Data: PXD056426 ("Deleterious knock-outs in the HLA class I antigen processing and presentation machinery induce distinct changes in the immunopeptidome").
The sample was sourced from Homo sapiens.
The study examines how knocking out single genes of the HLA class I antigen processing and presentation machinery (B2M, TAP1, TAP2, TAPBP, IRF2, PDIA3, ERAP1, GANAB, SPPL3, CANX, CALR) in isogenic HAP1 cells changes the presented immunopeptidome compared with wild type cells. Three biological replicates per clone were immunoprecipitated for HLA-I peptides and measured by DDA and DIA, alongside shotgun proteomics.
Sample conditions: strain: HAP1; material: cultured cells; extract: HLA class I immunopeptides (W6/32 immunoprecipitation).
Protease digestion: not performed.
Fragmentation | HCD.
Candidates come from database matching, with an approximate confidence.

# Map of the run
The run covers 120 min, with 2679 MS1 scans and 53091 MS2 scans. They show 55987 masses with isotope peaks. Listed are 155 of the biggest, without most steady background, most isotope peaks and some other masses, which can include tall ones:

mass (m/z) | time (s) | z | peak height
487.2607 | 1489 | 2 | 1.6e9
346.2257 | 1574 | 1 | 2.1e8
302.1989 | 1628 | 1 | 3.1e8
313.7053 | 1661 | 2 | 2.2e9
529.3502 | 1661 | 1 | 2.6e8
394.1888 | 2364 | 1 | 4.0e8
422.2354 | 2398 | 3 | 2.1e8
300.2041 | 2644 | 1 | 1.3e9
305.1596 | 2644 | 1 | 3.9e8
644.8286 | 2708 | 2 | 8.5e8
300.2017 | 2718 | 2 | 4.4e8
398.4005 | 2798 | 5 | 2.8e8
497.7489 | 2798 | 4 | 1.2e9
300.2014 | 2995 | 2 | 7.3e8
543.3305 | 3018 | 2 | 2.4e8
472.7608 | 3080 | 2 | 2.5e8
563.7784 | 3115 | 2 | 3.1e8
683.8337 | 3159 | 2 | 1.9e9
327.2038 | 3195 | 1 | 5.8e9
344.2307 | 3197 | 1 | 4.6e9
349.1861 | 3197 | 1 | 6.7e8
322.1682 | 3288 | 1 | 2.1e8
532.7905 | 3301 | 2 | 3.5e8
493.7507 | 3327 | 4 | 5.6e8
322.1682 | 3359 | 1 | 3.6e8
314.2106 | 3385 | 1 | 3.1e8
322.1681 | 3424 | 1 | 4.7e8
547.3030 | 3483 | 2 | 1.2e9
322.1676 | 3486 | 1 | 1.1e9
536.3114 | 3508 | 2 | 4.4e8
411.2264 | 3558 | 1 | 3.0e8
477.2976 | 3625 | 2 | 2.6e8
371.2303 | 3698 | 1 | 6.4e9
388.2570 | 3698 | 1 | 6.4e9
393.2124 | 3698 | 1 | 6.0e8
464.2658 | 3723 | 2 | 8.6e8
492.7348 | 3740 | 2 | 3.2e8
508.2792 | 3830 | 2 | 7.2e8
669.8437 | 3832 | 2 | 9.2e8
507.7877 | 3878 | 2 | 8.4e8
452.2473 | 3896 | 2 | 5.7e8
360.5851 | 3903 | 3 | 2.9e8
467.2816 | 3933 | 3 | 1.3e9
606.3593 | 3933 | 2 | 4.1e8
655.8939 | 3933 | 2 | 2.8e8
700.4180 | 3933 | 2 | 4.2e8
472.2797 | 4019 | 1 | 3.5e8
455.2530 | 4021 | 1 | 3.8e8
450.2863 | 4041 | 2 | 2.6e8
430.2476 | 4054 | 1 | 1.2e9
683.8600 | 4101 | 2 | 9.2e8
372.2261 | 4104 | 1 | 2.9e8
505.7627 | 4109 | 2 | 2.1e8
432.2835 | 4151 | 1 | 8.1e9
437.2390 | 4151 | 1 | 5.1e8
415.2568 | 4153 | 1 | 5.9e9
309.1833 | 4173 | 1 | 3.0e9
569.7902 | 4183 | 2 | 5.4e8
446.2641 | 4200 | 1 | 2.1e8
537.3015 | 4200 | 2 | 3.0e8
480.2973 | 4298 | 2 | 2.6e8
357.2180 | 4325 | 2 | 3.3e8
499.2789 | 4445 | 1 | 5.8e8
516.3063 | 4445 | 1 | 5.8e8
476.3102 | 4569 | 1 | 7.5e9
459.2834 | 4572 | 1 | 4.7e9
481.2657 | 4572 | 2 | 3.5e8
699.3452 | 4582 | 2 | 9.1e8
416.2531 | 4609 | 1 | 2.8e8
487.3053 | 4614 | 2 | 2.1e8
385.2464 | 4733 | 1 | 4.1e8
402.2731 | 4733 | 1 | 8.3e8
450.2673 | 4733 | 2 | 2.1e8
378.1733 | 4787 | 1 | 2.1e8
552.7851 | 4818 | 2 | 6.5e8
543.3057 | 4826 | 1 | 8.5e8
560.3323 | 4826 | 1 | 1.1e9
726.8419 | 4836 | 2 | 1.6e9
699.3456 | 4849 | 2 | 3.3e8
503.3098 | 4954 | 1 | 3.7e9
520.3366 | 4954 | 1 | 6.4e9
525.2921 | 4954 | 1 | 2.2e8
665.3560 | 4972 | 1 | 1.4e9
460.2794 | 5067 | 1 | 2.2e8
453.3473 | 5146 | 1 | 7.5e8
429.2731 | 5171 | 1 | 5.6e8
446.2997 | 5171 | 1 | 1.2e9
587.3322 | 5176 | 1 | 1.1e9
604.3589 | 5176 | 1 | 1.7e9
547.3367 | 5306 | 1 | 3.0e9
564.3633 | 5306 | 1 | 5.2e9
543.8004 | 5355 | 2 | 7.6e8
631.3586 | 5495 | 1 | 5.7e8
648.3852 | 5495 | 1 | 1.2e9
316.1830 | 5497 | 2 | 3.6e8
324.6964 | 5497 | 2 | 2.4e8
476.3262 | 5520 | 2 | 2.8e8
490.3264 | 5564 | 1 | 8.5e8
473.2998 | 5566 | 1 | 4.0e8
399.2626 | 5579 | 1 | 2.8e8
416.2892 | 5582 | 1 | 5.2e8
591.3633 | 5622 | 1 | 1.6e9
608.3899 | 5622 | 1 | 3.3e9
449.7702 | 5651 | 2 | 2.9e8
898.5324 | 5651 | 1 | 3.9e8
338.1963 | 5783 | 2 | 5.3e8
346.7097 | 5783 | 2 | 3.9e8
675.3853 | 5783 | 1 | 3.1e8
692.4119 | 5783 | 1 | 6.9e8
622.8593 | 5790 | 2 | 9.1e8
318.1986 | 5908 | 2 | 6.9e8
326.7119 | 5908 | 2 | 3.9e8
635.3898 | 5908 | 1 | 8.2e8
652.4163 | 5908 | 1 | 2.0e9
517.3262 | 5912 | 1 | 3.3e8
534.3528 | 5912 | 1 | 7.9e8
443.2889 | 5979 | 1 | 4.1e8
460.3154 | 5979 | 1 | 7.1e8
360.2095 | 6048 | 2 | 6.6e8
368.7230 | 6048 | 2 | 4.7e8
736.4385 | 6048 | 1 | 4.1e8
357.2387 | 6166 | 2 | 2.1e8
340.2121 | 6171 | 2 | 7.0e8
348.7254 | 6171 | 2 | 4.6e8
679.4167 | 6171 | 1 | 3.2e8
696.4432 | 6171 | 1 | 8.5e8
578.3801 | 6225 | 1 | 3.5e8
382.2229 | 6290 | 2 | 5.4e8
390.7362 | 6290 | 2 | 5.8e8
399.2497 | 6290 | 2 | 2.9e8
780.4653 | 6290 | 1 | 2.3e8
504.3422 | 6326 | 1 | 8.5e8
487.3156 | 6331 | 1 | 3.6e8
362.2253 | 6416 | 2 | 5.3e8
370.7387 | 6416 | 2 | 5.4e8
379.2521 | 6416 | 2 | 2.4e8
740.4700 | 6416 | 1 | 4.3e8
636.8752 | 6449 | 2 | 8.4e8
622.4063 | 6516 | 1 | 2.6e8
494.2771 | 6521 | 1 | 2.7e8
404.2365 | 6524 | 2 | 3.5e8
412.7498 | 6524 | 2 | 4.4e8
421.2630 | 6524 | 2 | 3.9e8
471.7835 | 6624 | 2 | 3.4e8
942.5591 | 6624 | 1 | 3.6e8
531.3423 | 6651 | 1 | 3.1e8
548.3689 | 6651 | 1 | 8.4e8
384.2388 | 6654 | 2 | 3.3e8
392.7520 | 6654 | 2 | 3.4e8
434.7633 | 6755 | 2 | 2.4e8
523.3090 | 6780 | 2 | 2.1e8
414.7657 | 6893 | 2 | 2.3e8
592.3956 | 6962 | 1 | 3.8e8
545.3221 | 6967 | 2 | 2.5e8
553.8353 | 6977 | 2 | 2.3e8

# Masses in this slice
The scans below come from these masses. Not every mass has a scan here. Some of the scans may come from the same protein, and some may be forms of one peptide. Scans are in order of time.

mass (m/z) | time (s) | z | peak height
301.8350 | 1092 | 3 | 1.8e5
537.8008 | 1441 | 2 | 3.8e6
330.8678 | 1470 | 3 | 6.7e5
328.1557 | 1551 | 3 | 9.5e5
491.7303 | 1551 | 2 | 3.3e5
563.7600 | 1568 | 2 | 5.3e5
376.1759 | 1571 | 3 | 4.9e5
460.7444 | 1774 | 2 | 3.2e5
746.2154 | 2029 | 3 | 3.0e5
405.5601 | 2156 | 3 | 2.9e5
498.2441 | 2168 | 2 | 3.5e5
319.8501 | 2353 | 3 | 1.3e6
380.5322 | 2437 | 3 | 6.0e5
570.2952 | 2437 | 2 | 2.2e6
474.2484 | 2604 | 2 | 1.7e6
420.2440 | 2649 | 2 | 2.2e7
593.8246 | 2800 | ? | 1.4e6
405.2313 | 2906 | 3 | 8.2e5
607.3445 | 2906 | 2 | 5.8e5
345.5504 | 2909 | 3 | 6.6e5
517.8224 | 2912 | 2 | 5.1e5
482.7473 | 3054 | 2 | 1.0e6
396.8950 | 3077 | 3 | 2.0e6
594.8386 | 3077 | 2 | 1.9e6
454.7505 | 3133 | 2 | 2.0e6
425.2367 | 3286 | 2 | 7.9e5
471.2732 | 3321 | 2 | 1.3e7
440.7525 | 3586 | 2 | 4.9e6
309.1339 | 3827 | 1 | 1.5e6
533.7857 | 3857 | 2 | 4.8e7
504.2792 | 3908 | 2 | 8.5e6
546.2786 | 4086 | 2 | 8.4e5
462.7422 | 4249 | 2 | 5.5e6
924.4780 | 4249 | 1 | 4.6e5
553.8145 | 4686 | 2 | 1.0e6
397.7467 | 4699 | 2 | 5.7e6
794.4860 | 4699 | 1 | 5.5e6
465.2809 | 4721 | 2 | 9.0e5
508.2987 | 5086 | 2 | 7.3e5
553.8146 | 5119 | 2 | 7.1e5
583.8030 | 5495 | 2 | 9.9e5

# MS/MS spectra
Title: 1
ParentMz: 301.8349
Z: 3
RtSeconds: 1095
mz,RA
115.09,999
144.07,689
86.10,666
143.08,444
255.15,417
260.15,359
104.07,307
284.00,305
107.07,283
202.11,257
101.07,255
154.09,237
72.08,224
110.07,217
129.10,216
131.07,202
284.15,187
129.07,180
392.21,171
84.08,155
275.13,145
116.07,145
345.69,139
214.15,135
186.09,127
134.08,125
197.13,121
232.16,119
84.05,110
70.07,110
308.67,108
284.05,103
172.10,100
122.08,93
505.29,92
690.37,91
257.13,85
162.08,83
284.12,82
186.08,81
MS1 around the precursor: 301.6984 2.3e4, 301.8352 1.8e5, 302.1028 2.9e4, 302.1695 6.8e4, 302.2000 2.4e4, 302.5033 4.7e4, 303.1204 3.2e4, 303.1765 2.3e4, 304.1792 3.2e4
Ions assigned: {"y2": 255.15, "y3": 392.21, "y4": 505.29, "y6": 690.37, "y6^2": 345.69, "b2": 143.08, "y5-NH3^2": 308.67, "a2": 115.09, "int(AGQ)": 257.13, "immonium V": 72.08, "immonium Q-NH3": 84.05, "immonium L/I": 86.10, "immonium Q": 101.07, "immonium H": 110.07}
Candidate: AAAGQIHHV
How sure: very high

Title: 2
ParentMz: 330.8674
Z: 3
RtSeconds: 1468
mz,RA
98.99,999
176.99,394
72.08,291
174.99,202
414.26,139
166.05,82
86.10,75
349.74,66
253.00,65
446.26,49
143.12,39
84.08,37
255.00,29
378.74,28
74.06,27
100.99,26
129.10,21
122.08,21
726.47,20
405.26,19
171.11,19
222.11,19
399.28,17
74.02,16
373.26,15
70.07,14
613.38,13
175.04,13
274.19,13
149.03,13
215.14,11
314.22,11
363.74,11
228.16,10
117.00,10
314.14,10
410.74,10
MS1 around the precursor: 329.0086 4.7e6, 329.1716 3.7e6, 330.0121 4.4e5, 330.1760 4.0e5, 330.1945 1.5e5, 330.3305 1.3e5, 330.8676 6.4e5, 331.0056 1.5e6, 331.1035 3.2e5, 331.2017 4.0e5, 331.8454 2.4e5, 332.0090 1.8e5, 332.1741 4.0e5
Ions assigned: {"y7^2": 410.74, "b2": 171.11, "b4^2": 228.16, "b6": 613.38, "b7": 726.47, "b7^2": 363.74, "y7-CH4SO^2": 378.74, "a2": 143.12, "immonium V": 72.08, "immonium K-NH3": 84.08, "immonium L/I": 86.10}
Candidate: AVRKSAIM(+15.99)V
How sure: very high

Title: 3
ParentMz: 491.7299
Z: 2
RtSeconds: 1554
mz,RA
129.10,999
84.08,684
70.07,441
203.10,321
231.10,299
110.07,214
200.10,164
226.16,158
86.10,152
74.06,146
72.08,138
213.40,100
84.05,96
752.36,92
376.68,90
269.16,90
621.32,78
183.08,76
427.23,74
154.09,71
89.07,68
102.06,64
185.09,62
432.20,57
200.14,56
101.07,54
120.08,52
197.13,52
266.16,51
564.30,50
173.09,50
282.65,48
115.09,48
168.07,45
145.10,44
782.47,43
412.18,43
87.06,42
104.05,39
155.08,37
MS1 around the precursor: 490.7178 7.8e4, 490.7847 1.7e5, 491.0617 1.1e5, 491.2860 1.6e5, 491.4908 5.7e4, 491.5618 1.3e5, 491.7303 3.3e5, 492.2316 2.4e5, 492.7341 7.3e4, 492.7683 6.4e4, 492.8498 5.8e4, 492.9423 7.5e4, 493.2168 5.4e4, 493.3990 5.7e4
Ions assigned: {"y2": 269.16, "y4": 427.23, "y5": 564.30, "y5^2": 282.65, "y6": 621.32, "y7": 752.36, "y7^2": 376.68, "b2": 231.10, "y8-H2O^2": 432.20, "a1": 74.06, "a2": 203.10, "immonium E-H2O": 84.05, "immonium L/I": 86.10, "immonium E": 102.06, "immonium M": 104.05, "immonium H": 110.07}
Candidate: TEMGHGTHL
How sure: very high

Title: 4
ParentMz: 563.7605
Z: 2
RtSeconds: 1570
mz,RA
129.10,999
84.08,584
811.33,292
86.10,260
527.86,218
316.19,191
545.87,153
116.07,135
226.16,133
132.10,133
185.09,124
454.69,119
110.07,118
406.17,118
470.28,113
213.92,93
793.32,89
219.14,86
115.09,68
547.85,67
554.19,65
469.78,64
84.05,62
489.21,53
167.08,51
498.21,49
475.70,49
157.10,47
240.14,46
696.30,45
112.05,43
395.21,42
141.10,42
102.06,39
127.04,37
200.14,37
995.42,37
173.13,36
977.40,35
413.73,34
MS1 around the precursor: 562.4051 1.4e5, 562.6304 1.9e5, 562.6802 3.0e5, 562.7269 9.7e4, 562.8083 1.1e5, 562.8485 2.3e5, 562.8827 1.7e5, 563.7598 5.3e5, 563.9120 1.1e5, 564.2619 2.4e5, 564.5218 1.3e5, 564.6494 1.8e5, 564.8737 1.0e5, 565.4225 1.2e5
Ions assigned: {"y1": 132.10, "y2": 219.14, "y3": 316.19, "b3": 395.21, "b6": 696.30, "b7": 811.33, "b7^2": 406.17, "b8^2": 454.69, "b9": 995.42, "b9^2": 498.21, "b2-H2O": 240.14, "b7-H2O": 793.32, "b9-H2O": 977.40, "b9-H2O^2": 489.21, "immonium E-H2O": 84.05, "immonium K-NH3": 84.08, "immonium L/I": 86.10, "immonium E": 102.06, "immonium H": 110.07}
Candidate: KEHADDDPSL
How sure: very high

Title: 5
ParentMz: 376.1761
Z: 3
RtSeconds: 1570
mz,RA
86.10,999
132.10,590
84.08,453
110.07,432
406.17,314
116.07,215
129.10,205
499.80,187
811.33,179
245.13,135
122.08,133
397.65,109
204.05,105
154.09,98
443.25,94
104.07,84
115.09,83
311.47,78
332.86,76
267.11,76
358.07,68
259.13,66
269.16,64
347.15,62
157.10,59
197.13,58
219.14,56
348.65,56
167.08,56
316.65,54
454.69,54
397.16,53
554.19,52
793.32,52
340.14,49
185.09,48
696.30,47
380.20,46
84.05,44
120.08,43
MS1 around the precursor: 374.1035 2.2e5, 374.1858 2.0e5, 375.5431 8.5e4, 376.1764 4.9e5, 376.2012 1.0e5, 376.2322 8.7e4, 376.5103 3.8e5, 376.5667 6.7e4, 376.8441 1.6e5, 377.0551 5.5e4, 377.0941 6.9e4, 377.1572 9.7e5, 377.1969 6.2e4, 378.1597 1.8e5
The same neutral mass as scan 4, at another charge and at about the same time. Recurring here: scan 4's b6, b7, b7^2, b8^2, y1 and y2.
Ions assigned: {"y1": 132.10, "y2": 219.14, "b6": 696.30, "b6^2": 348.65, "b7": 811.33, "b7^2": 406.17, "b8^2": 454.69, "b6-NH3^2": 340.14, "b7-H2O": 793.32, "b7-H2O^2": 397.16, "b7-NH3^2": 397.65, "int(PS-CO)": 157.10, "int(PS-H2O)": 167.08, "int(PS)": 185.09, "int(EH)": 267.11, "immonium E-H2O": 84.05, "immonium K-NH3": 84.08, "immonium L/I": 86.10, "immonium H": 110.07}
Candidate: KEHADDDPSL
How sure: high

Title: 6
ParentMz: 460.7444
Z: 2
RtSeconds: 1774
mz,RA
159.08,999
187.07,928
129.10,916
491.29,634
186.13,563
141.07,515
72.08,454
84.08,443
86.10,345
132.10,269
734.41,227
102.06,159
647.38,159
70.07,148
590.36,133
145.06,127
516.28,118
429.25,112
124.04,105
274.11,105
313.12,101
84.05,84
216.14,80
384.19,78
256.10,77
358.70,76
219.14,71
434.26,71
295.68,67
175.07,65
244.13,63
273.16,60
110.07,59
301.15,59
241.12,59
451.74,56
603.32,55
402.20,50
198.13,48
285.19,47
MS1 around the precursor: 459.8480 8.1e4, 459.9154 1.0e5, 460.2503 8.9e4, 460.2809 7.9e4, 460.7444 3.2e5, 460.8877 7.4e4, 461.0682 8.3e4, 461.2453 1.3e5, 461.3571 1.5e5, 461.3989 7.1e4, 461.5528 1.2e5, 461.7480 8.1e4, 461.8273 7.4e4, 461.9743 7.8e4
Ions assigned: {"y1": 132.10, "y2": 219.14, "y4": 434.26, "y5": 491.29, "y6": 590.36, "y6^2": 295.68, "y7": 647.38, "y8": 734.41, "b2": 187.07, "b3": 274.11, "y8-H2O^2": 358.70, "b3-H2O": 256.10, "b4-H2O": 313.12, "a2": 159.08, "precursor-H2O^2": 451.74, "int(SG)": 145.06, "int(SS)": 175.07, "int(GK)": 186.13, "int(KS-H2O)": 198.13, "int(KS)": 216.14, "int(SGV)": 244.13, "int(GKS)": 273.16, "int(VGK)": 285.19, "int(SGVG)": 301.15, "immonium V": 72.08, "immonium E-H2O": 84.05, "immonium K-NH3": 84.08, "immonium L/I": 86.10, "immonium E": 102.06}
Candidate: GESGVGKSSL
How sure: very high

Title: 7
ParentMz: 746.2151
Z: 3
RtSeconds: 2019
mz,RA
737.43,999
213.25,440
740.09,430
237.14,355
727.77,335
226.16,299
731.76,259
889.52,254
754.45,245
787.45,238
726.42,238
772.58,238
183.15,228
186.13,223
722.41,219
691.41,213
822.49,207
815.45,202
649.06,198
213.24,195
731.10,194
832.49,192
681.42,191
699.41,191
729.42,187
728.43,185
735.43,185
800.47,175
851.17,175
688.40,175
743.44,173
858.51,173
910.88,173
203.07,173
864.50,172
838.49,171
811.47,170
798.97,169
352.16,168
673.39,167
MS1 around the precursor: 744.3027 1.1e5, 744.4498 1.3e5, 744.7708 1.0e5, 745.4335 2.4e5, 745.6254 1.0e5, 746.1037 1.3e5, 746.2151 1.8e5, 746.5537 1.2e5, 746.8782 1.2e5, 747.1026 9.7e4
Ions assigned: no ion series assigned
Candidate: not identified

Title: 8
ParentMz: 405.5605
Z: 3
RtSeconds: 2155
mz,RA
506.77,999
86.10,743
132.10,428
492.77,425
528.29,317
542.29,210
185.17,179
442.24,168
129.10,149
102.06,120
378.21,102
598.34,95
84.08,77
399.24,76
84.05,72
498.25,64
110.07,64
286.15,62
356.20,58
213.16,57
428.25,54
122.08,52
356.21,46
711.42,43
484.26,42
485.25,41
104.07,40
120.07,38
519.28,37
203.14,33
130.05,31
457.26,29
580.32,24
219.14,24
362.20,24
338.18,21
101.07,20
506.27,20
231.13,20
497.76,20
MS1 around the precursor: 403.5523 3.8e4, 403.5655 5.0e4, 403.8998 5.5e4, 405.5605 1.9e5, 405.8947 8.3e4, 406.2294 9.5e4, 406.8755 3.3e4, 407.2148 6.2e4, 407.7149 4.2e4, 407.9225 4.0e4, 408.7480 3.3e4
Ions assigned: {"y1": 132.10, "y2": 203.14, "b2": 286.15, "b3": 399.24, "b4": 528.29, "b6^2": 378.21, "b7^2": 442.24, "b8^2": 506.77, "b9^2": 542.29, "y5-H2O": 598.34, "b8-H2O^2": 497.76, "b8-NH3^2": 498.25, "int(EARQ)": 485.25, "immonium E-H2O": 84.05, "immonium L/I": 86.10, "immonium Q": 101.07, "immonium E": 102.06}
Candidate: RELEARQEAL
How sure: very high

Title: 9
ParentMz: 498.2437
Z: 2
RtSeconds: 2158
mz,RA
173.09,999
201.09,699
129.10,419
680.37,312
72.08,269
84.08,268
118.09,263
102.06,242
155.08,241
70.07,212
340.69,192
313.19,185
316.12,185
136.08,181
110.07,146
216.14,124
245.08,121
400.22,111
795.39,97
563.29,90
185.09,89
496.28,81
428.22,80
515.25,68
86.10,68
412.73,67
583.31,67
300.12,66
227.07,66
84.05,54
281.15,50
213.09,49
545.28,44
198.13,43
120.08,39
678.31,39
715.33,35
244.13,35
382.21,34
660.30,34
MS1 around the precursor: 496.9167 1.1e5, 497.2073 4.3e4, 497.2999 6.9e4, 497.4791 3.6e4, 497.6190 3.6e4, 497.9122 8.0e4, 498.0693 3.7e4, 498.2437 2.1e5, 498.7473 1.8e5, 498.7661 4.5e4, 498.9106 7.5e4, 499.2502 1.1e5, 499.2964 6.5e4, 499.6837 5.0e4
Ions assigned: {"y1": 118.09, "y2": 281.15, "y4": 496.28, "y5": 583.31, "y6": 680.37, "y6^2": 340.69, "y7": 795.39, "b2": 201.09, "b3": 316.12, "b7": 715.33, "a2": 173.09, "int(PS)": 185.09, "int(SK-H2O)": 198.13, "int(DP)": 213.09, "int(SK)": 216.14, "int(ED-H2O)": 227.07, "int(ED)": 245.08, "int(DPS)": 300.12, "int(PSK)": 313.19, "int(PSKS)": 400.22, "int(DPSK)": 428.22, "int(PSKSY)": 563.29, "immonium P": 70.07, "immonium V": 72.08, "immonium E-H2O": 84.05, "immonium K-NH3": 84.08, "immonium E": 102.06, "immonium Y": 136.08}
Candidate: AEDPSKSYV
How sure: very high

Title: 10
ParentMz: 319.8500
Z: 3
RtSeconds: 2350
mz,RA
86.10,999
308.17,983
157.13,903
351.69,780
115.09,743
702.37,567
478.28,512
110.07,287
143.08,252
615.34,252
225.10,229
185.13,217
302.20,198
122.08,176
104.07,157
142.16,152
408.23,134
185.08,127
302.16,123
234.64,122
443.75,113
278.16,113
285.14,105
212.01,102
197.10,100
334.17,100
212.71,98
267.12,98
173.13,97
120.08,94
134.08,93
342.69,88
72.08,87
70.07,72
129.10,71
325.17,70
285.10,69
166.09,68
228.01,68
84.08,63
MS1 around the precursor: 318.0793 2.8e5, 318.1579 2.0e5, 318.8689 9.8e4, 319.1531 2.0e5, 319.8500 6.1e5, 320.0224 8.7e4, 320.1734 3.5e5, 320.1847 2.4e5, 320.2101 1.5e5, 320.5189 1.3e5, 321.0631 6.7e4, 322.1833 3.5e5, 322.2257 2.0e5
Ions assigned: {"y1": 166.09, "y4": 478.28, "y5": 615.34, "y5^2": 308.17, "y6": 702.37, "y6^2": 351.69, "y7^2": 408.23, "y8^2": 443.75, "b2": 143.08, "y6-H2O^2": 342.69, "a2": 115.09, "int(AI-CO)": 157.13, "int(AI)": 185.13, "int(SH-CO)": 197.10, "int(SH)": 225.10, "immonium V": 72.08, "immonium L/I": 86.10, "immonium H": 110.07, "immonium F": 120.08}
Candidate: AAISHGRVF
How sure: very high

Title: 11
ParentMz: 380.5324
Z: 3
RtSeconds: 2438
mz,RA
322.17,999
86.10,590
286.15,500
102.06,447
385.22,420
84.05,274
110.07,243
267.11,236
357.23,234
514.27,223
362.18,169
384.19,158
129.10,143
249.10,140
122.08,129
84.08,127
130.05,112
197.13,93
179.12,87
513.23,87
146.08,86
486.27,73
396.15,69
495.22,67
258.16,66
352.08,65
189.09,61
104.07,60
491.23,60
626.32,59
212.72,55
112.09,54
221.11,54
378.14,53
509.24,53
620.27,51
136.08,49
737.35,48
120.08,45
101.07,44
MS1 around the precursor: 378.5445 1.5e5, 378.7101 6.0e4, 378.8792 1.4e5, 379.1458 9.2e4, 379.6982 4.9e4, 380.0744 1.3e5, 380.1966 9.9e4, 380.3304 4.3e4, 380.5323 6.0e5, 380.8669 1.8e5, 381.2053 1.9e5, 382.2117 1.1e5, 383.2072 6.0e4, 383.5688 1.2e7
Ions assigned: {"y3": 384.19, "y4": 513.23, "y5": 626.32, "b2": 286.15, "b3": 385.22, "b4": 514.27, "y4-H2O": 495.22, "y6-H2O": 737.35, "a2": 258.16, "a3": 357.23, "a4": 486.27, "int(EH-H2O)": 249.10, "int(EH)": 267.11, "int(EHE-H2O)": 378.14, "int(EHE)": 396.15, "int(ELEH)": 509.24, "immonium E-H2O": 84.05, "immonium L/I": 86.10, "immonium E": 102.06, "immonium H": 110.07, "immonium R-NH3": 112.09}
Candidate: REVELEHEV
How sure: very high

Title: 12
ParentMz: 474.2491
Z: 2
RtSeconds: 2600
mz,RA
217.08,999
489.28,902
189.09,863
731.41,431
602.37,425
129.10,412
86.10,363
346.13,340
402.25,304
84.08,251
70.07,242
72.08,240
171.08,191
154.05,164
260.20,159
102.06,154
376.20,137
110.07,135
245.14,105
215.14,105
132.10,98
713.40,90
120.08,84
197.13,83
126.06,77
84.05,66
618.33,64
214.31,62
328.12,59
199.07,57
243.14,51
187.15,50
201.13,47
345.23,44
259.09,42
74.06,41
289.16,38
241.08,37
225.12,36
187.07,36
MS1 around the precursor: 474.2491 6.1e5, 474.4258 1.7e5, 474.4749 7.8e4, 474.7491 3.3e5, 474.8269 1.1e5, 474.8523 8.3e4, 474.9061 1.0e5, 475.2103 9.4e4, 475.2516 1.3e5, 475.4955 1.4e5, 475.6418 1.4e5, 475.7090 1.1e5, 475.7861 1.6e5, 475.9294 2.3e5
Ions assigned: {"y1": 132.10, "y3": 345.23, "y4": 402.25, "y5": 489.28, "y5^2": 245.14, "y6": 602.37, "y7": 731.41, "b2": 217.08, "b3": 346.13, "y7-H2O": 713.40, "b2-H2O": 199.07, "b3-H2O": 328.12, "a2": 189.09, "int(LS)": 201.13, "int(EL-CO)": 215.14, "int(EL-H2O)": 225.12, "int(EE-H2O)": 241.08, "int(EL)": 243.14, "int(EE)": 259.09, "immonium E-H2O": 84.05, "immonium L/I": 86.10, "immonium E": 102.06}
Candidate: SEELSGGRL
How sure: low
Other contenders: SEELSGGRI [low]
The sequence fits with Ile and with Leu.

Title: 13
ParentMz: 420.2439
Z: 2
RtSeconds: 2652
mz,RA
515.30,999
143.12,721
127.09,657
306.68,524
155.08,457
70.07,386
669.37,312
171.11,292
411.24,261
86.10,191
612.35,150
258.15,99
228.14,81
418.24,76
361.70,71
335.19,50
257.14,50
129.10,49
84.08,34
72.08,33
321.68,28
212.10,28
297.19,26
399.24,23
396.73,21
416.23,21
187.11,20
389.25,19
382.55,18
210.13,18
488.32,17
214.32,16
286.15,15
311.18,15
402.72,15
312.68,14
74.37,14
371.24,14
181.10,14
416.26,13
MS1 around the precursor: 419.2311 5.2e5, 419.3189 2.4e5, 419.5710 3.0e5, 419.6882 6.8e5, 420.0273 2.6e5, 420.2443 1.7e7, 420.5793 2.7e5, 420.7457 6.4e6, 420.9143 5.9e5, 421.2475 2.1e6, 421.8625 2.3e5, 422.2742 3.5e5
Ions assigned: {"y4": 418.24, "y5": 515.30, "y5^2": 258.15, "y6": 612.35, "y6^2": 306.68, "y7": 669.37, "y7^2": 335.19, "b2": 171.11, "b3": 228.14, "b8^2": 361.70, "y2-H2O": 187.11, "b3-H2O": 210.13, "a2": 143.12, "precursor-H2O^2": 411.24, "int(GP-CO)": 127.09, "int(GP)": 155.08, "int(PGR)": 311.18, "immonium P": 70.07, "immonium V": 72.08, "immonium L/I": 86.10}
Candidate: GLGPPGRSV
How sure: very high

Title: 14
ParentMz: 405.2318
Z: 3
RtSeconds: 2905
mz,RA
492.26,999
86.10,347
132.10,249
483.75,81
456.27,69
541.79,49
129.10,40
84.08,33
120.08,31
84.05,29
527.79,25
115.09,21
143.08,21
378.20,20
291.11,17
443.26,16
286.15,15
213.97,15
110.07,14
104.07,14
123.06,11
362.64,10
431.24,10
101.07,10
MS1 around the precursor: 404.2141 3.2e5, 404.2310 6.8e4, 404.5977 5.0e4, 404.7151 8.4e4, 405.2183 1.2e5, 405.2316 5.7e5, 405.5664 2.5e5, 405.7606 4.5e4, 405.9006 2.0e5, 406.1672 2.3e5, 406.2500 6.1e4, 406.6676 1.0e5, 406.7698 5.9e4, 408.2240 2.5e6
Ions assigned: {"y1": 132.10, "b2": 286.15, "b6^2": 378.20, "b8^2": 492.26, "b9^2": 541.79, "b8-NH3^2": 483.75, "immonium E-H2O": 84.05, "immonium L/I": 86.10, "immonium Q": 101.07}
Candidate: REQQGRLDVL
How sure: high

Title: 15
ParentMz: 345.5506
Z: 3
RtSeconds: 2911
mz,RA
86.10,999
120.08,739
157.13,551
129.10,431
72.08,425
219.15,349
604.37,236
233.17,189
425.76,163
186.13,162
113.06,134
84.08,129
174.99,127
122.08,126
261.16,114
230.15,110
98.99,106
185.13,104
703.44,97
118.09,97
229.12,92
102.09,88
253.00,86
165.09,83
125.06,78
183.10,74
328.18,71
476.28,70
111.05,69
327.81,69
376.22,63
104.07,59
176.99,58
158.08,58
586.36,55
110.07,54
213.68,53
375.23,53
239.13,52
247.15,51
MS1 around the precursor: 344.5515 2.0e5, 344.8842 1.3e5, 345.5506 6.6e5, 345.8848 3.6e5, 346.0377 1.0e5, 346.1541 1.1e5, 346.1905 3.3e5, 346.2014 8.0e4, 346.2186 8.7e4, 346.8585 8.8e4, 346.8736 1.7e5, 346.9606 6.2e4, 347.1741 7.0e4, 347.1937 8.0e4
Ions assigned: {"y1": 118.09, "y3": 375.23, "y4": 476.28, "y5": 604.37, "y6": 703.44, "y7^2": 425.76, "b2": 185.13, "y2-H2O": 229.12, "y5-H2O": 586.36, "a2": 157.13, "int(FV-CO)": 219.15, "int(KT)": 230.15, "int(LF-CO)": 233.17, "int(FV)": 247.15, "int(LF)": 261.16, "immonium V": 72.08, "immonium K-NH3": 84.08, "immonium L/I": 86.10, "immonium F": 120.08}
Candidate: ALFVKTKEV
How sure: very high

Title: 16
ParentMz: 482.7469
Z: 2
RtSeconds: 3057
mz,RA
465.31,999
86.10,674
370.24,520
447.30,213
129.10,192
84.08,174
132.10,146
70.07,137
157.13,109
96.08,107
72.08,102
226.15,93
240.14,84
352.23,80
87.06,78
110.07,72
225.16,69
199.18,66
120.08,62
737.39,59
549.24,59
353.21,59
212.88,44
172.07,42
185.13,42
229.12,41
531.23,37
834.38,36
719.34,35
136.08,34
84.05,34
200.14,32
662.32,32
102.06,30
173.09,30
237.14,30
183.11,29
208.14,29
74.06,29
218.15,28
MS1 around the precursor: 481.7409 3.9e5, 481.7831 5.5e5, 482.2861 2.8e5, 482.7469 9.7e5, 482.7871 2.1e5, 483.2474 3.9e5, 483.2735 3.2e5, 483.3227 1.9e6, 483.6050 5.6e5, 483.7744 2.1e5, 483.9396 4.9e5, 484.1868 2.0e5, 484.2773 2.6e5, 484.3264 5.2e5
Ions assigned: {"y1": 132.10, "b5": 549.24, "b6": 662.32, "b7": 719.34, "y2-NH3": 229.12, "b5-H2O": 531.23, "immonium K-NH3": 84.08, "immonium L/I": 86.10, "immonium N": 87.06}
Candidate: KM(+15.99)DASLGNL
How sure: very high

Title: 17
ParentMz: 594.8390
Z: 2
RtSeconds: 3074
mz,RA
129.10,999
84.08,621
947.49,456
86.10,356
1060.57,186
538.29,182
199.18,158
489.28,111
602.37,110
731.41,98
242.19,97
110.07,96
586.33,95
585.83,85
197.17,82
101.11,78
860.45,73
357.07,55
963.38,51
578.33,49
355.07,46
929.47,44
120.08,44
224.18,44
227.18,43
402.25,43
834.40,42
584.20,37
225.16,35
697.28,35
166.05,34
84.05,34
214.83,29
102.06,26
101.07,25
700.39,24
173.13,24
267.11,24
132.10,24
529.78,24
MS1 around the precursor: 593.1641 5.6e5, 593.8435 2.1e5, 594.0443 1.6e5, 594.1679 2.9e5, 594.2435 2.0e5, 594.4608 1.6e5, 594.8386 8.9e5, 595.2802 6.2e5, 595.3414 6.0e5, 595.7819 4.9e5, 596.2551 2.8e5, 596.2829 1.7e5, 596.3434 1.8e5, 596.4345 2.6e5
Ions assigned: {"y1": 132.10, "y4": 402.25, "y5": 489.28, "y6": 602.37, "y7": 731.41, "y8": 860.45, "y9": 947.49, "y10": 1060.57, "b2": 242.19, "b6": 700.39, "y9-H2O": 929.47, "b2-H2O": 224.18, "b2-NH3": 225.16, "a1": 101.11, "precursor-H2O^2": 585.83, "precursor-NH3^2": 586.33, "immonium E-H2O": 84.05, "immonium K-NH3": 84.08, "immonium L/I": 86.10, "immonium E": 102.06}
Candidate: KLSEELSGGRL
How sure: very high

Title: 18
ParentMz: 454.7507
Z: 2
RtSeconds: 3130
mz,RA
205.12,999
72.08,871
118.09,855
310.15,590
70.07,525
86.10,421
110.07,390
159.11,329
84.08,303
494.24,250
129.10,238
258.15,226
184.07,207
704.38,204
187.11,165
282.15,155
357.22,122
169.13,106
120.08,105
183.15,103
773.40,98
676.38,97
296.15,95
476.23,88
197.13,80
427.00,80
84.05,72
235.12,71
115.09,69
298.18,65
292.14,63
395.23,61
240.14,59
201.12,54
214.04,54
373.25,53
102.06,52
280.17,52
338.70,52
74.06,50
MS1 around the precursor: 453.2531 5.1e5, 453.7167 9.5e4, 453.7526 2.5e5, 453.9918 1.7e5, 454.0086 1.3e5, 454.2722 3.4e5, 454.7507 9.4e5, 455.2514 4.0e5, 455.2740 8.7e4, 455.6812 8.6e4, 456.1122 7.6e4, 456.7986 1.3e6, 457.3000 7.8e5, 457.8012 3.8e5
Ions assigned: {"y1": 118.09, "y2": 205.12, "b3": 310.15, "b5": 494.24, "b6^2": 296.15, "b7": 704.38, "y2-H2O": 187.11, "b3-H2O": 292.14, "b5-H2O": 476.23, "b8-H2O": 773.40, "a1": 74.06, "a7": 676.38, "int(LS)": 201.12, "int(HP)": 235.12, "int(SPL-H2O)": 280.17, "int(PSP)": 282.15, "int(SPL)": 298.18, "int(PSPL)": 395.23, "immonium P": 70.07, "immonium V": 72.08, "immonium L/I": 86.10, "immonium H": 110.07}
Candidate: TAHPSPLSV
How sure: very high

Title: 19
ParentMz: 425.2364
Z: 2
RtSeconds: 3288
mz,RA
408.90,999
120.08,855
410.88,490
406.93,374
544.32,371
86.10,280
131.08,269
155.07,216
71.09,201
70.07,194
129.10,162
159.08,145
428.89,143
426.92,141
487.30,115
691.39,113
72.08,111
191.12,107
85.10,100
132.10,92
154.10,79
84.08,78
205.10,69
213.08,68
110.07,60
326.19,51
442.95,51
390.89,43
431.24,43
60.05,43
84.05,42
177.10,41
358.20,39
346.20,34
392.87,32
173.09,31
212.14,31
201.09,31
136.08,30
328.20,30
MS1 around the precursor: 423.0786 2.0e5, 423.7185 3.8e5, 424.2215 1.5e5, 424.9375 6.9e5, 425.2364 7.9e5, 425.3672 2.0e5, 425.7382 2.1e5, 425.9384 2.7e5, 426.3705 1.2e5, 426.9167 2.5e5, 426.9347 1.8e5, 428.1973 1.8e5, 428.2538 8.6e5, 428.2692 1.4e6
Ions assigned: {"y1": 132.10, "y5": 487.30, "y6": 544.32, "y7": 691.39, "y7^2": 346.20, "b2": 159.08, "a1": 60.05, "a2": 131.08, "immonium L/I": 86.10, "immonium F": 120.08}
Candidate: SAFGGAARL
How sure: very high

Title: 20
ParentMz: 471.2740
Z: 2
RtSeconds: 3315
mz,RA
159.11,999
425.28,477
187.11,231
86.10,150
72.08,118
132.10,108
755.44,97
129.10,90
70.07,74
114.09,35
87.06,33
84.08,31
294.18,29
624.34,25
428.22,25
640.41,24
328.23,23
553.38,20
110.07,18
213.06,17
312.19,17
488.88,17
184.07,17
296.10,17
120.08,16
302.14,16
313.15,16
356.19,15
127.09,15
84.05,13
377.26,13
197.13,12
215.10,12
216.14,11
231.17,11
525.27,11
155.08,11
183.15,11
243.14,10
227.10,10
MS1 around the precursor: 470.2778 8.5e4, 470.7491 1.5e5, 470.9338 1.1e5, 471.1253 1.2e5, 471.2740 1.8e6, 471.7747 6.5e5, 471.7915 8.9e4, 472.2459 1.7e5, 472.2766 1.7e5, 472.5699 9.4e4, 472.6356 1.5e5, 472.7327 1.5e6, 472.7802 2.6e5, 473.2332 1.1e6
Ions assigned: {"y1": 132.10, "y2": 231.17, "y3": 328.23, "y4": 425.28, "y5": 553.38, "y6": 640.41, "y7": 755.44, "b2": 187.11, "b3": 302.14, "b7^2": 356.19, "y1-H2O": 114.09, "y6-NH3^2": 312.19, "a2": 159.11, "int(PV)": 197.13, "int(VD)": 215.10, "int(SK)": 216.14, "int(PPV)": 294.18, "int(DSKP)": 428.22, "immonium P": 70.07, "immonium V": 72.08, "immonium K-NH3": 84.08, "immonium L/I": 86.10}
Candidate: SVDSKPPVI
How sure: very high

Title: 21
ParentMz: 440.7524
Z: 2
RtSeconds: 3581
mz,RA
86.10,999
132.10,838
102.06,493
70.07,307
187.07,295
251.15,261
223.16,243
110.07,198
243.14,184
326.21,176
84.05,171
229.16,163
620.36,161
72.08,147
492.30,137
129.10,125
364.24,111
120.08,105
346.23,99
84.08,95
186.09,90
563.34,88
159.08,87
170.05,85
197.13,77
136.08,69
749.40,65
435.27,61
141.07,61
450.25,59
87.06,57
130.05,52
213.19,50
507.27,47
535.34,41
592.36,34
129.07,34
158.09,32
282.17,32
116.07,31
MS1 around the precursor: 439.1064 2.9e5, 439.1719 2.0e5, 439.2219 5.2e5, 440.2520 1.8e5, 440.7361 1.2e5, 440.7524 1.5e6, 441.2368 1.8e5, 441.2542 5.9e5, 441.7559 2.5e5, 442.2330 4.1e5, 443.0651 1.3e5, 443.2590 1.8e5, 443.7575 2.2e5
Ions assigned: {"y1": 132.10, "b2": 251.15, "b3": 364.24, "b4": 435.27, "b5": 492.30, "b6": 563.34, "b6^2": 282.17, "b7": 620.36, "b8": 749.40, "y2-H2O": 243.14, "b3-H2O": 346.23, "a2": 223.16, "a6": 535.34, "a7": 592.36, "int(AG)": 129.07, "int(GE-CO)": 159.08, "int(GAG)": 186.09, "int(GE)": 187.07, "immonium E-H2O": 84.05, "immonium L/I": 86.10, "immonium E": 102.06, "immonium H": 110.07}
Candidate: HIIAGAGEL
How sure: very high

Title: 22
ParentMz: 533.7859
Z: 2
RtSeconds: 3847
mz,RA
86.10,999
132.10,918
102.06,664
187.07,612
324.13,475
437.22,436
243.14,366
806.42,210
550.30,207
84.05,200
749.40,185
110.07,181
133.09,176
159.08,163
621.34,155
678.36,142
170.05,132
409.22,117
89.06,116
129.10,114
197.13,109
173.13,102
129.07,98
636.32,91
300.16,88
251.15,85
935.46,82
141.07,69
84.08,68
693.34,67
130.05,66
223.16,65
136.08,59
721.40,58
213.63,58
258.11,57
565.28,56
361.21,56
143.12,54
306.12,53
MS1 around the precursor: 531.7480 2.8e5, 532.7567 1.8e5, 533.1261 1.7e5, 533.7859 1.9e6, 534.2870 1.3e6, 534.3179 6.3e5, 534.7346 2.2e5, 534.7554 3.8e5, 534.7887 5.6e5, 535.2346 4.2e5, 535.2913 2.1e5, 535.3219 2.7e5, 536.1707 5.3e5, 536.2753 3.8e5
Relative to scan 21, the neutral mass is about 186.07 Da heavier. The peaks in common include scan 21's y1. Shifted by that mass: scan 21's b2 to 437.22 (b4 here), b3 to 550.30 (b5 here), b4 to 621.34 (b6 here), b5 to 678.36 (b7 here), b6 to 749.40 (b8 here).
Ions assigned: {"y1": 132.10, "b2": 187.07, "b3": 324.13, "b4": 437.22, "b5": 550.30, "b6": 621.34, "b7": 678.36, "b8": 749.40, "b9": 806.42, "b10": 935.46, "y2-H2O": 243.14, "y3-H2O": 300.16, "b3-H2O": 306.12, "a2": 159.08, "a4": 409.22, "a8": 721.40, "int(AG)": 129.07, "int(HI-CO)": 223.16, "int(HI)": 251.15, "int(AGE)": 258.11, "immonium E-H2O": 84.05, "immonium L/I": 86.10, "immonium E": 102.06, "immonium H": 110.07}
Candidate: GEHIIAGAGEL
How sure: very high

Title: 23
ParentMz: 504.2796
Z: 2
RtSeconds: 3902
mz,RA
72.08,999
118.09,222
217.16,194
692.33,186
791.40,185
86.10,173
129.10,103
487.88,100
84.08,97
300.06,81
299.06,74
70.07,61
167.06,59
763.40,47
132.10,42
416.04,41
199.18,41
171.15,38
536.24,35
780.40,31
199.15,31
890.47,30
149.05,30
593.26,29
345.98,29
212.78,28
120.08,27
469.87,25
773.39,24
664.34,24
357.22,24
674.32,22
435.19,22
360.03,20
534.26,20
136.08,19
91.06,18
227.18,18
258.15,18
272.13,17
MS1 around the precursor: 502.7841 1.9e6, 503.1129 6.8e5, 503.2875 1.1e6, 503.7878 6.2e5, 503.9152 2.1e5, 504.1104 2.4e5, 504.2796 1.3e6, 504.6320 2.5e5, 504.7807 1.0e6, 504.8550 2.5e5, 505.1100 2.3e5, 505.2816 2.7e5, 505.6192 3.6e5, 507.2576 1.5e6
Ions assigned: {"y1": 118.09, "y2": 217.16, "b2": 258.15, "b4": 536.24, "b5": 593.26, "b6": 692.33, "b7": 791.40, "b8": 890.47, "y2-H2O": 199.15, "b6-H2O": 674.32, "b7-H2O": 773.39, "a6": 664.34, "a7": 763.40, "int(DGV)": 272.13, "int(YDGV)": 435.19, "immonium V": 72.08, "immonium K-NH3": 84.08, "immonium Y": 136.08}
Candidate: KEYDGVVVV
How sure: very high

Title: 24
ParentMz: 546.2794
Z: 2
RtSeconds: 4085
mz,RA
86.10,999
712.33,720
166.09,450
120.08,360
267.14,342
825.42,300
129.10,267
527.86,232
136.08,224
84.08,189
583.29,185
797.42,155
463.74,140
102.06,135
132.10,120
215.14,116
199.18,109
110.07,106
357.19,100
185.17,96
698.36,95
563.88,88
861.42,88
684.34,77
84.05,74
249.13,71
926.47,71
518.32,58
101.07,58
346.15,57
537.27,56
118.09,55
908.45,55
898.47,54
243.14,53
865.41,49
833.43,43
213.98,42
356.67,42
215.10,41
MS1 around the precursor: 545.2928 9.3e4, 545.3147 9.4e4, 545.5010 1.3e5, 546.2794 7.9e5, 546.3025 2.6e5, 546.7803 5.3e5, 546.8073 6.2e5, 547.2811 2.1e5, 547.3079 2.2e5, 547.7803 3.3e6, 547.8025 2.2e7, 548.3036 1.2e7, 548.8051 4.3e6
Ions assigned: no ion series assigned
Candidate: no confident match

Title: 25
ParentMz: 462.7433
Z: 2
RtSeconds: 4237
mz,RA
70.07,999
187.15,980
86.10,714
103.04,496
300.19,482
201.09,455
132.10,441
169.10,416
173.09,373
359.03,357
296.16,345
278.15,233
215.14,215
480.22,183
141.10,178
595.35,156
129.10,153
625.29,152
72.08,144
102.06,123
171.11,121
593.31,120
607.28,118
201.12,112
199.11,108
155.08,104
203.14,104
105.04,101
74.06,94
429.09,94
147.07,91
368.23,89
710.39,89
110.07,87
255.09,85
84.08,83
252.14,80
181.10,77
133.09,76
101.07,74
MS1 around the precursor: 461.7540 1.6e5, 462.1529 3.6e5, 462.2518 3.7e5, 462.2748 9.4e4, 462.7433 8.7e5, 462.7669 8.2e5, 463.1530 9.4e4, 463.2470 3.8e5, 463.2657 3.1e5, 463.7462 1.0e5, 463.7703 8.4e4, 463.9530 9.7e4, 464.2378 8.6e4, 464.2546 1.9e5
Ions assigned: {"y1": 132.10, "y2": 203.14, "y3": 300.19, "y6": 595.35, "b2": 201.09, "b6": 625.29, "b6-H2O": 607.28, "a2": 173.09, "int(PA-CO)": 141.10, "int(PA)": 169.10, "int(PT-CO)": 171.11, "int(PT-H2O)": 181.10, "int(PT)": 199.11, "int(PPT-H2O)": 278.15, "int(PPT)": 296.16, "immonium P": 70.07, "immonium T": 74.06, "immonium L/I": 86.10, "immonium E": 102.06}
Candidate: AEEPPTPAL
How sure: very high

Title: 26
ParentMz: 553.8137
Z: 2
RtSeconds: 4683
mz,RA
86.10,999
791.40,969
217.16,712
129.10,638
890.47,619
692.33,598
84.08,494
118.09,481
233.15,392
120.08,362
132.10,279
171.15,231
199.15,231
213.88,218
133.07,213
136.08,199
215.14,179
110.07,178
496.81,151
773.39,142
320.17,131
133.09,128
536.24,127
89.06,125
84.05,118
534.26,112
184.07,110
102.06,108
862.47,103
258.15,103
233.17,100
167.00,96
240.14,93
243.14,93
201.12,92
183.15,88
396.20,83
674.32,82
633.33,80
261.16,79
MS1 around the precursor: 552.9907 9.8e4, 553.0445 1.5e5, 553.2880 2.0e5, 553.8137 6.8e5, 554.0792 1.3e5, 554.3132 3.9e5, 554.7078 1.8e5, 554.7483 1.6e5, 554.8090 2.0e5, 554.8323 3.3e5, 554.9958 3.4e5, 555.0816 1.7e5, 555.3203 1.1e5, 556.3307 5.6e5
Compared with scan 23, the neutral mass is about 99.07 Da heavier. The peaks in common include that scan's b2, b4, b6, b7, b8, y1 and y2.
Ions assigned: {"y1": 118.09, "y2": 217.16, "b2": 258.15, "b4": 536.24, "b6": 692.33, "b7": 791.40, "b7^2": 396.20, "b8": 890.47, "y2-H2O": 199.15, "b2-H2O": 240.14, "b6-H2O": 674.32, "b7-H2O": 773.39, "a8": 862.47, "immonium E-H2O": 84.05, "immonium K-NH3": 84.08, "immonium E": 102.06, "immonium Y": 136.08}
Candidate: KEYDGVVVVV
How sure: very high

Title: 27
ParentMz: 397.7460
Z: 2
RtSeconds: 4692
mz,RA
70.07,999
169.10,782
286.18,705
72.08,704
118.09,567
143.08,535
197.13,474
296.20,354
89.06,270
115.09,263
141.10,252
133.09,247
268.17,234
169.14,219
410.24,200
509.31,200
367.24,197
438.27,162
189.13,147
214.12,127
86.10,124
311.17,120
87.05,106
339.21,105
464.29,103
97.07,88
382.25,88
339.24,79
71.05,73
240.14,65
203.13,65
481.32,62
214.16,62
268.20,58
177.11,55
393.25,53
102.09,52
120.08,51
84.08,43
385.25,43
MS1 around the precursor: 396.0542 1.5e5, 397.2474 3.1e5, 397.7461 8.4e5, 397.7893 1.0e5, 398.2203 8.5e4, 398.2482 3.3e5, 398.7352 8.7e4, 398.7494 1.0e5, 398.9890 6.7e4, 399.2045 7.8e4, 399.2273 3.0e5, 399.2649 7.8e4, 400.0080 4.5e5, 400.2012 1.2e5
Ions assigned: {"y1": 118.09, "y2": 189.13, "y3": 286.18, "y4": 385.25, "b2": 143.08, "b3": 214.12, "b4": 311.17, "b5": 410.24, "b6": 509.31, "y3-H2O": 268.17, "y4-H2O": 367.24, "a2": 115.09, "a5": 382.25, "a6": 481.32, "int(AP-CO)": 141.10, "int(AP)": 169.10, "int(PV-CO)": 169.14, "int(PV)": 197.13, "int(AAP)": 240.14, "int(PVV)": 296.20, "int(AAPV)": 339.21, "int(PVVP)": 393.25, "int(PVVPA)": 464.29, "immonium P": 70.07, "immonium V": 72.08}
Candidate: AAAPVVPAV
How sure: very high

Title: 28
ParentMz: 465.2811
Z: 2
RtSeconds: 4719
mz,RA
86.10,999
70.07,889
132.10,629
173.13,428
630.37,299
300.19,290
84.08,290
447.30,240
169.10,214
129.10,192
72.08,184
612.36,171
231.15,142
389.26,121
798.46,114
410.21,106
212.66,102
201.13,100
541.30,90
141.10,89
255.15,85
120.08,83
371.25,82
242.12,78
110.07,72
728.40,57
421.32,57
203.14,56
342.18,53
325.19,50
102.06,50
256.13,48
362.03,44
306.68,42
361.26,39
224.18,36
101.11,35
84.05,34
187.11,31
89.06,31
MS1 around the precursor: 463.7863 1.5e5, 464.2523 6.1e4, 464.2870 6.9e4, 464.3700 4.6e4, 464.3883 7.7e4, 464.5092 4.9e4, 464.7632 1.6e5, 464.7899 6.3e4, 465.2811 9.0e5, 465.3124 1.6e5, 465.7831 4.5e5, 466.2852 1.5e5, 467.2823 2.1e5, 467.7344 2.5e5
Ions assigned: {"y1": 132.10, "y2": 203.14, "y3": 300.19, "y6": 541.30, "b3": 389.26, "b6": 630.37, "b8": 798.46, "b2-H2O": 224.18, "b3-H2O": 371.25, "b6-H2O": 612.36, "b6-H2O^2": 306.68, "a1": 101.11, "a3": 361.26, "int(PA-CO)": 141.10, "int(PA)": 169.10, "int(PGS)": 242.12, "int(SPA)": 256.13, "int(PGSPA)": 410.21, "immonium P": 70.07, "immonium K-NH3": 84.08, "immonium L/I": 86.10, "immonium F": 120.08}
Candidate: KLFPGSPAI
How sure: very high

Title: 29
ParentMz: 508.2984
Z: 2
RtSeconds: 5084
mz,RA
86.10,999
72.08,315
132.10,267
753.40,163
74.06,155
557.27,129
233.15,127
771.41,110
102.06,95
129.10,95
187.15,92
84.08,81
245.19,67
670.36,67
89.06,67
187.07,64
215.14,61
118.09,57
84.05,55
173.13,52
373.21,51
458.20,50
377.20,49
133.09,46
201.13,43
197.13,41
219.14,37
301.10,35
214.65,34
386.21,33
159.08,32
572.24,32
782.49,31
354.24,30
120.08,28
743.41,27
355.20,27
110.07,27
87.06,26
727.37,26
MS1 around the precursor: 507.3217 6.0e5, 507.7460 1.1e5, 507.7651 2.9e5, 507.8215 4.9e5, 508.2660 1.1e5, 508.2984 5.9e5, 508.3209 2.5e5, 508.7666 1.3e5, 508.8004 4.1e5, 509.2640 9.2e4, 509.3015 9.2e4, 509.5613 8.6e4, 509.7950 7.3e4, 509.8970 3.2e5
Ions assigned: {"y1": 132.10, "y2": 245.19, "b4": 458.20, "b5": 557.27, "b6": 670.36, "b7": 771.41, "b7^2": 386.21, "b7-H2O": 753.40, "b7-H2O^2": 377.20, "a7": 743.41, "int(EG-CO)": 159.08, "int(EG)": 187.07, "int(LT-CO)": 187.15, "int(LT-H2O)": 197.13, "int(LT)": 215.14, "immonium V": 72.08, "immonium T": 74.06, "immonium E-H2O": 84.05, "immonium L/I": 86.10, "immonium E": 102.06}
Candidate: REGDVLTLL
How sure: moderate
Other contenders: REGDVITII [very low]
The sequence fits with Ile and with Leu.

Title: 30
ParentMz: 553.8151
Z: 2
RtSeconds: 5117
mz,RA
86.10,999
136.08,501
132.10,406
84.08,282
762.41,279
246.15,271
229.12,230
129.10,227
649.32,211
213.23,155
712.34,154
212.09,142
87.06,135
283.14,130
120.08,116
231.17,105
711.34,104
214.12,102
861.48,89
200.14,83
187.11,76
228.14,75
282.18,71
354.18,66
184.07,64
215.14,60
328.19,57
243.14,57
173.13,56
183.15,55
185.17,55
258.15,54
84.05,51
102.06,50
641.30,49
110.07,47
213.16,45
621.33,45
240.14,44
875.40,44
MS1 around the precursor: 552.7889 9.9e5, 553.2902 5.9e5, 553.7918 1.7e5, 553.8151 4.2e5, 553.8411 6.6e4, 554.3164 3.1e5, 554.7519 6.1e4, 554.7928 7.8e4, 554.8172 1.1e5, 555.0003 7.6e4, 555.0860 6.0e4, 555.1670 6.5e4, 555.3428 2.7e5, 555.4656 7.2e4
Ions assigned: {"y1": 132.10, "y2": 246.15, "b2": 258.15, "b5": 649.32, "b6": 762.41, "b7": 861.48, "y2-H2O": 228.14, "y2-NH3": 229.12, "y3-NH3": 328.19, "b2-H2O": 240.14, "a5": 621.33, "int(VI-CO)": 185.17, "int(VI)": 213.16, "int(VN)": 214.12, "immonium E-H2O": 84.05, "immonium K-NH3": 84.08, "immonium L/I": 86.10, "immonium N": 87.06, "immonium E": 102.06, "immonium Y": 136.08}
Candidate: KEEYVIVNL
How sure: very high

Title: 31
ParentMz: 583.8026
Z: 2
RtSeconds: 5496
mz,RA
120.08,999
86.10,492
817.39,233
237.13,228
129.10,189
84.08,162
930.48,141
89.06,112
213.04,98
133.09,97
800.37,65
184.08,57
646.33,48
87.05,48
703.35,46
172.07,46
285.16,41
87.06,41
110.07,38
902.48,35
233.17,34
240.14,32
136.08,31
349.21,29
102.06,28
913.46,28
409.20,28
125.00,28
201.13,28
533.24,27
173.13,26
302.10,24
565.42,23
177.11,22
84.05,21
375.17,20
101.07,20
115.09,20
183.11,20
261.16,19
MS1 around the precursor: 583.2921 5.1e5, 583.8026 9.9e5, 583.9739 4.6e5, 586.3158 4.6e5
Ions assigned: {"y2": 237.13, "b3": 375.17, "b5": 533.24, "b6": 646.33, "b7": 703.35, "b8": 817.39, "b8^2": 409.20, "b9": 930.48, "b8-NH3": 800.37, "b9-NH3": 913.46, "a9": 902.48, "int(GN)": 172.07, "int(SL-CO)": 173.13, "int(SL-H2O)": 183.11, "int(SL)": 201.13, "int(LF-CO)": 233.17, "int(LF)": 261.16, "int(LGN)": 285.16, "immonium K-NH3": 84.08, "immonium L/I": 86.10, "immonium N": 87.06, "immonium F": 120.08}
Candidate: KMDASLGNLFA
How sure: very high

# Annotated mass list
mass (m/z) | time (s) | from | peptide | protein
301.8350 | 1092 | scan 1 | AAAGQIHHV | SPTLC2
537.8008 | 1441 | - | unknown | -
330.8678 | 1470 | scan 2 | AVRKSAIM(+15.99)V | ACOX1
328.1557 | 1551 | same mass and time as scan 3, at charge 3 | TEMGHGTHL | ACOX1
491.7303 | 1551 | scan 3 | TEMGHGTHL | ACOX1
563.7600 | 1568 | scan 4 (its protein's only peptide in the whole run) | KEHADDDPSL | KDM2B (rests on one peptide)
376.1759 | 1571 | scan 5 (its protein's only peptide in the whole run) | KEHADDDPSL | KDM2B (rests on one peptide)
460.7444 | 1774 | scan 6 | GESGVGKSSL | RAB18
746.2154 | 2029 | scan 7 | unknown | -
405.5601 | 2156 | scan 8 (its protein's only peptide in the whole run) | RELEARQEAL | CCDC85C (rests on one peptide)
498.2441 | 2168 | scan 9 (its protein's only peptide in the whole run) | AEDPSKSYV | HAT1 (rests on one peptide)
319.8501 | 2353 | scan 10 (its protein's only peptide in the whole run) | AAISHGRVF | MRPL17 (rests on one peptide)
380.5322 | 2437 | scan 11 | REVELEHEV | RAB11FIP4
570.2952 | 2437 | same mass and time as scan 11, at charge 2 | REVELEHEV | RAB11FIP4
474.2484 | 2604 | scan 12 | SEELSGGRL (I or L uncertain) | ACTR3 (or a close relative)
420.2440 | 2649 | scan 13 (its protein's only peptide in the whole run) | GLGPPGRSV | SPTY2D1 (rests on one peptide)
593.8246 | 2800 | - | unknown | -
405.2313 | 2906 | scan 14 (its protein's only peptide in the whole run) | REQQGRLDVL | DHRS1 (rests on one peptide)
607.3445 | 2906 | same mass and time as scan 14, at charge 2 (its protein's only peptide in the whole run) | REQQGRLDVL | DHRS1 (rests on one peptide)
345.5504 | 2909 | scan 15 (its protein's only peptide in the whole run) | ALFVKTKEV | TSTD2 (rests on one peptide)
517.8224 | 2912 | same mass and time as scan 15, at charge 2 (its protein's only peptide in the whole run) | ALFVKTKEV | TSTD2 (rests on one peptide)
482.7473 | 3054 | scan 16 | KM(+15.99)DASLGNL | FAM3C
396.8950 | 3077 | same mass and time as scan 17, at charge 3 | KLSEELSGGRL | ACTR3
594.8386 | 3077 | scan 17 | KLSEELSGGRL | ACTR3
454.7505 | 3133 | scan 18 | TAHPSPLSV | UNG
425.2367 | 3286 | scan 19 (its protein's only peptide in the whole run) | SAFGGAARL | HPS6 (rests on one peptide)
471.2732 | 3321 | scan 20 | SVDSKPPVI | ARHGEF18
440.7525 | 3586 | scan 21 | HIIAGAGEL | EEF2
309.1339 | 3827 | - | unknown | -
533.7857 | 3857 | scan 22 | GEHIIAGAGEL | EEF2
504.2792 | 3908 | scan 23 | KEYDGVVVV | MT-ND6
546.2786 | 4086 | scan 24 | unknown | -
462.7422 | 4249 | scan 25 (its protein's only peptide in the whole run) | AEEPPTPAL | PLEKHO1 (rests on one peptide)
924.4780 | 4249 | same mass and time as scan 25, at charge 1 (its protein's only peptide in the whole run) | AEEPPTPAL | PLEKHO1 (rests on one peptide)
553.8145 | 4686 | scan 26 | KEYDGVVVVV | MT-ND6
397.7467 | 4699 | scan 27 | AAAPVVPAV | TNKS
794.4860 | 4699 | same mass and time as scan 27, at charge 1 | AAAPVVPAV | TNKS
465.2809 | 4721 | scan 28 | KLFPGSPAI | RGPD1 (or a close relative)
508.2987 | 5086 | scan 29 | REGDVLTLL (I or L uncertain) | RPS28 (or a close relative)
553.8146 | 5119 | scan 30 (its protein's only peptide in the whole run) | KEEYVIVNL | AP4E1 (rests on one peptide)
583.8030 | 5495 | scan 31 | KMDASLGNLFA | FAM3C

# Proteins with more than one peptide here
- Scans 2 and 3: 2 peptides of Peroxisomal acyl-coenzyme A oxidase 1 (ACOX1, Q15067). These scans cover residues 63-71 and 139-147 of its 660 residues.
- Scans 12 and 17: 2 peptides of Actin-related protein 3 (ACTR3, P61158). These scans cover residues 348-358 of its 418 residues. 1 of the peptides could also come from a close relative.
- Scans 16 and 31: 2 peptides of Protein FAM3C (FAM3C, Q92520). These scans cover residues 30-40 of its 227 residues.
- Scans 21 and 22: 2 peptides of Elongation factor 2 (EEF2, P13639). These scans cover residues 542-552 of its 858 residues.
- Scans 23 and 26: 2 peptides of NADH-ubiquinone oxidoreductase chain 6 (MT-ND6, P03923). These scans cover residues 107-116 of its 174 residues.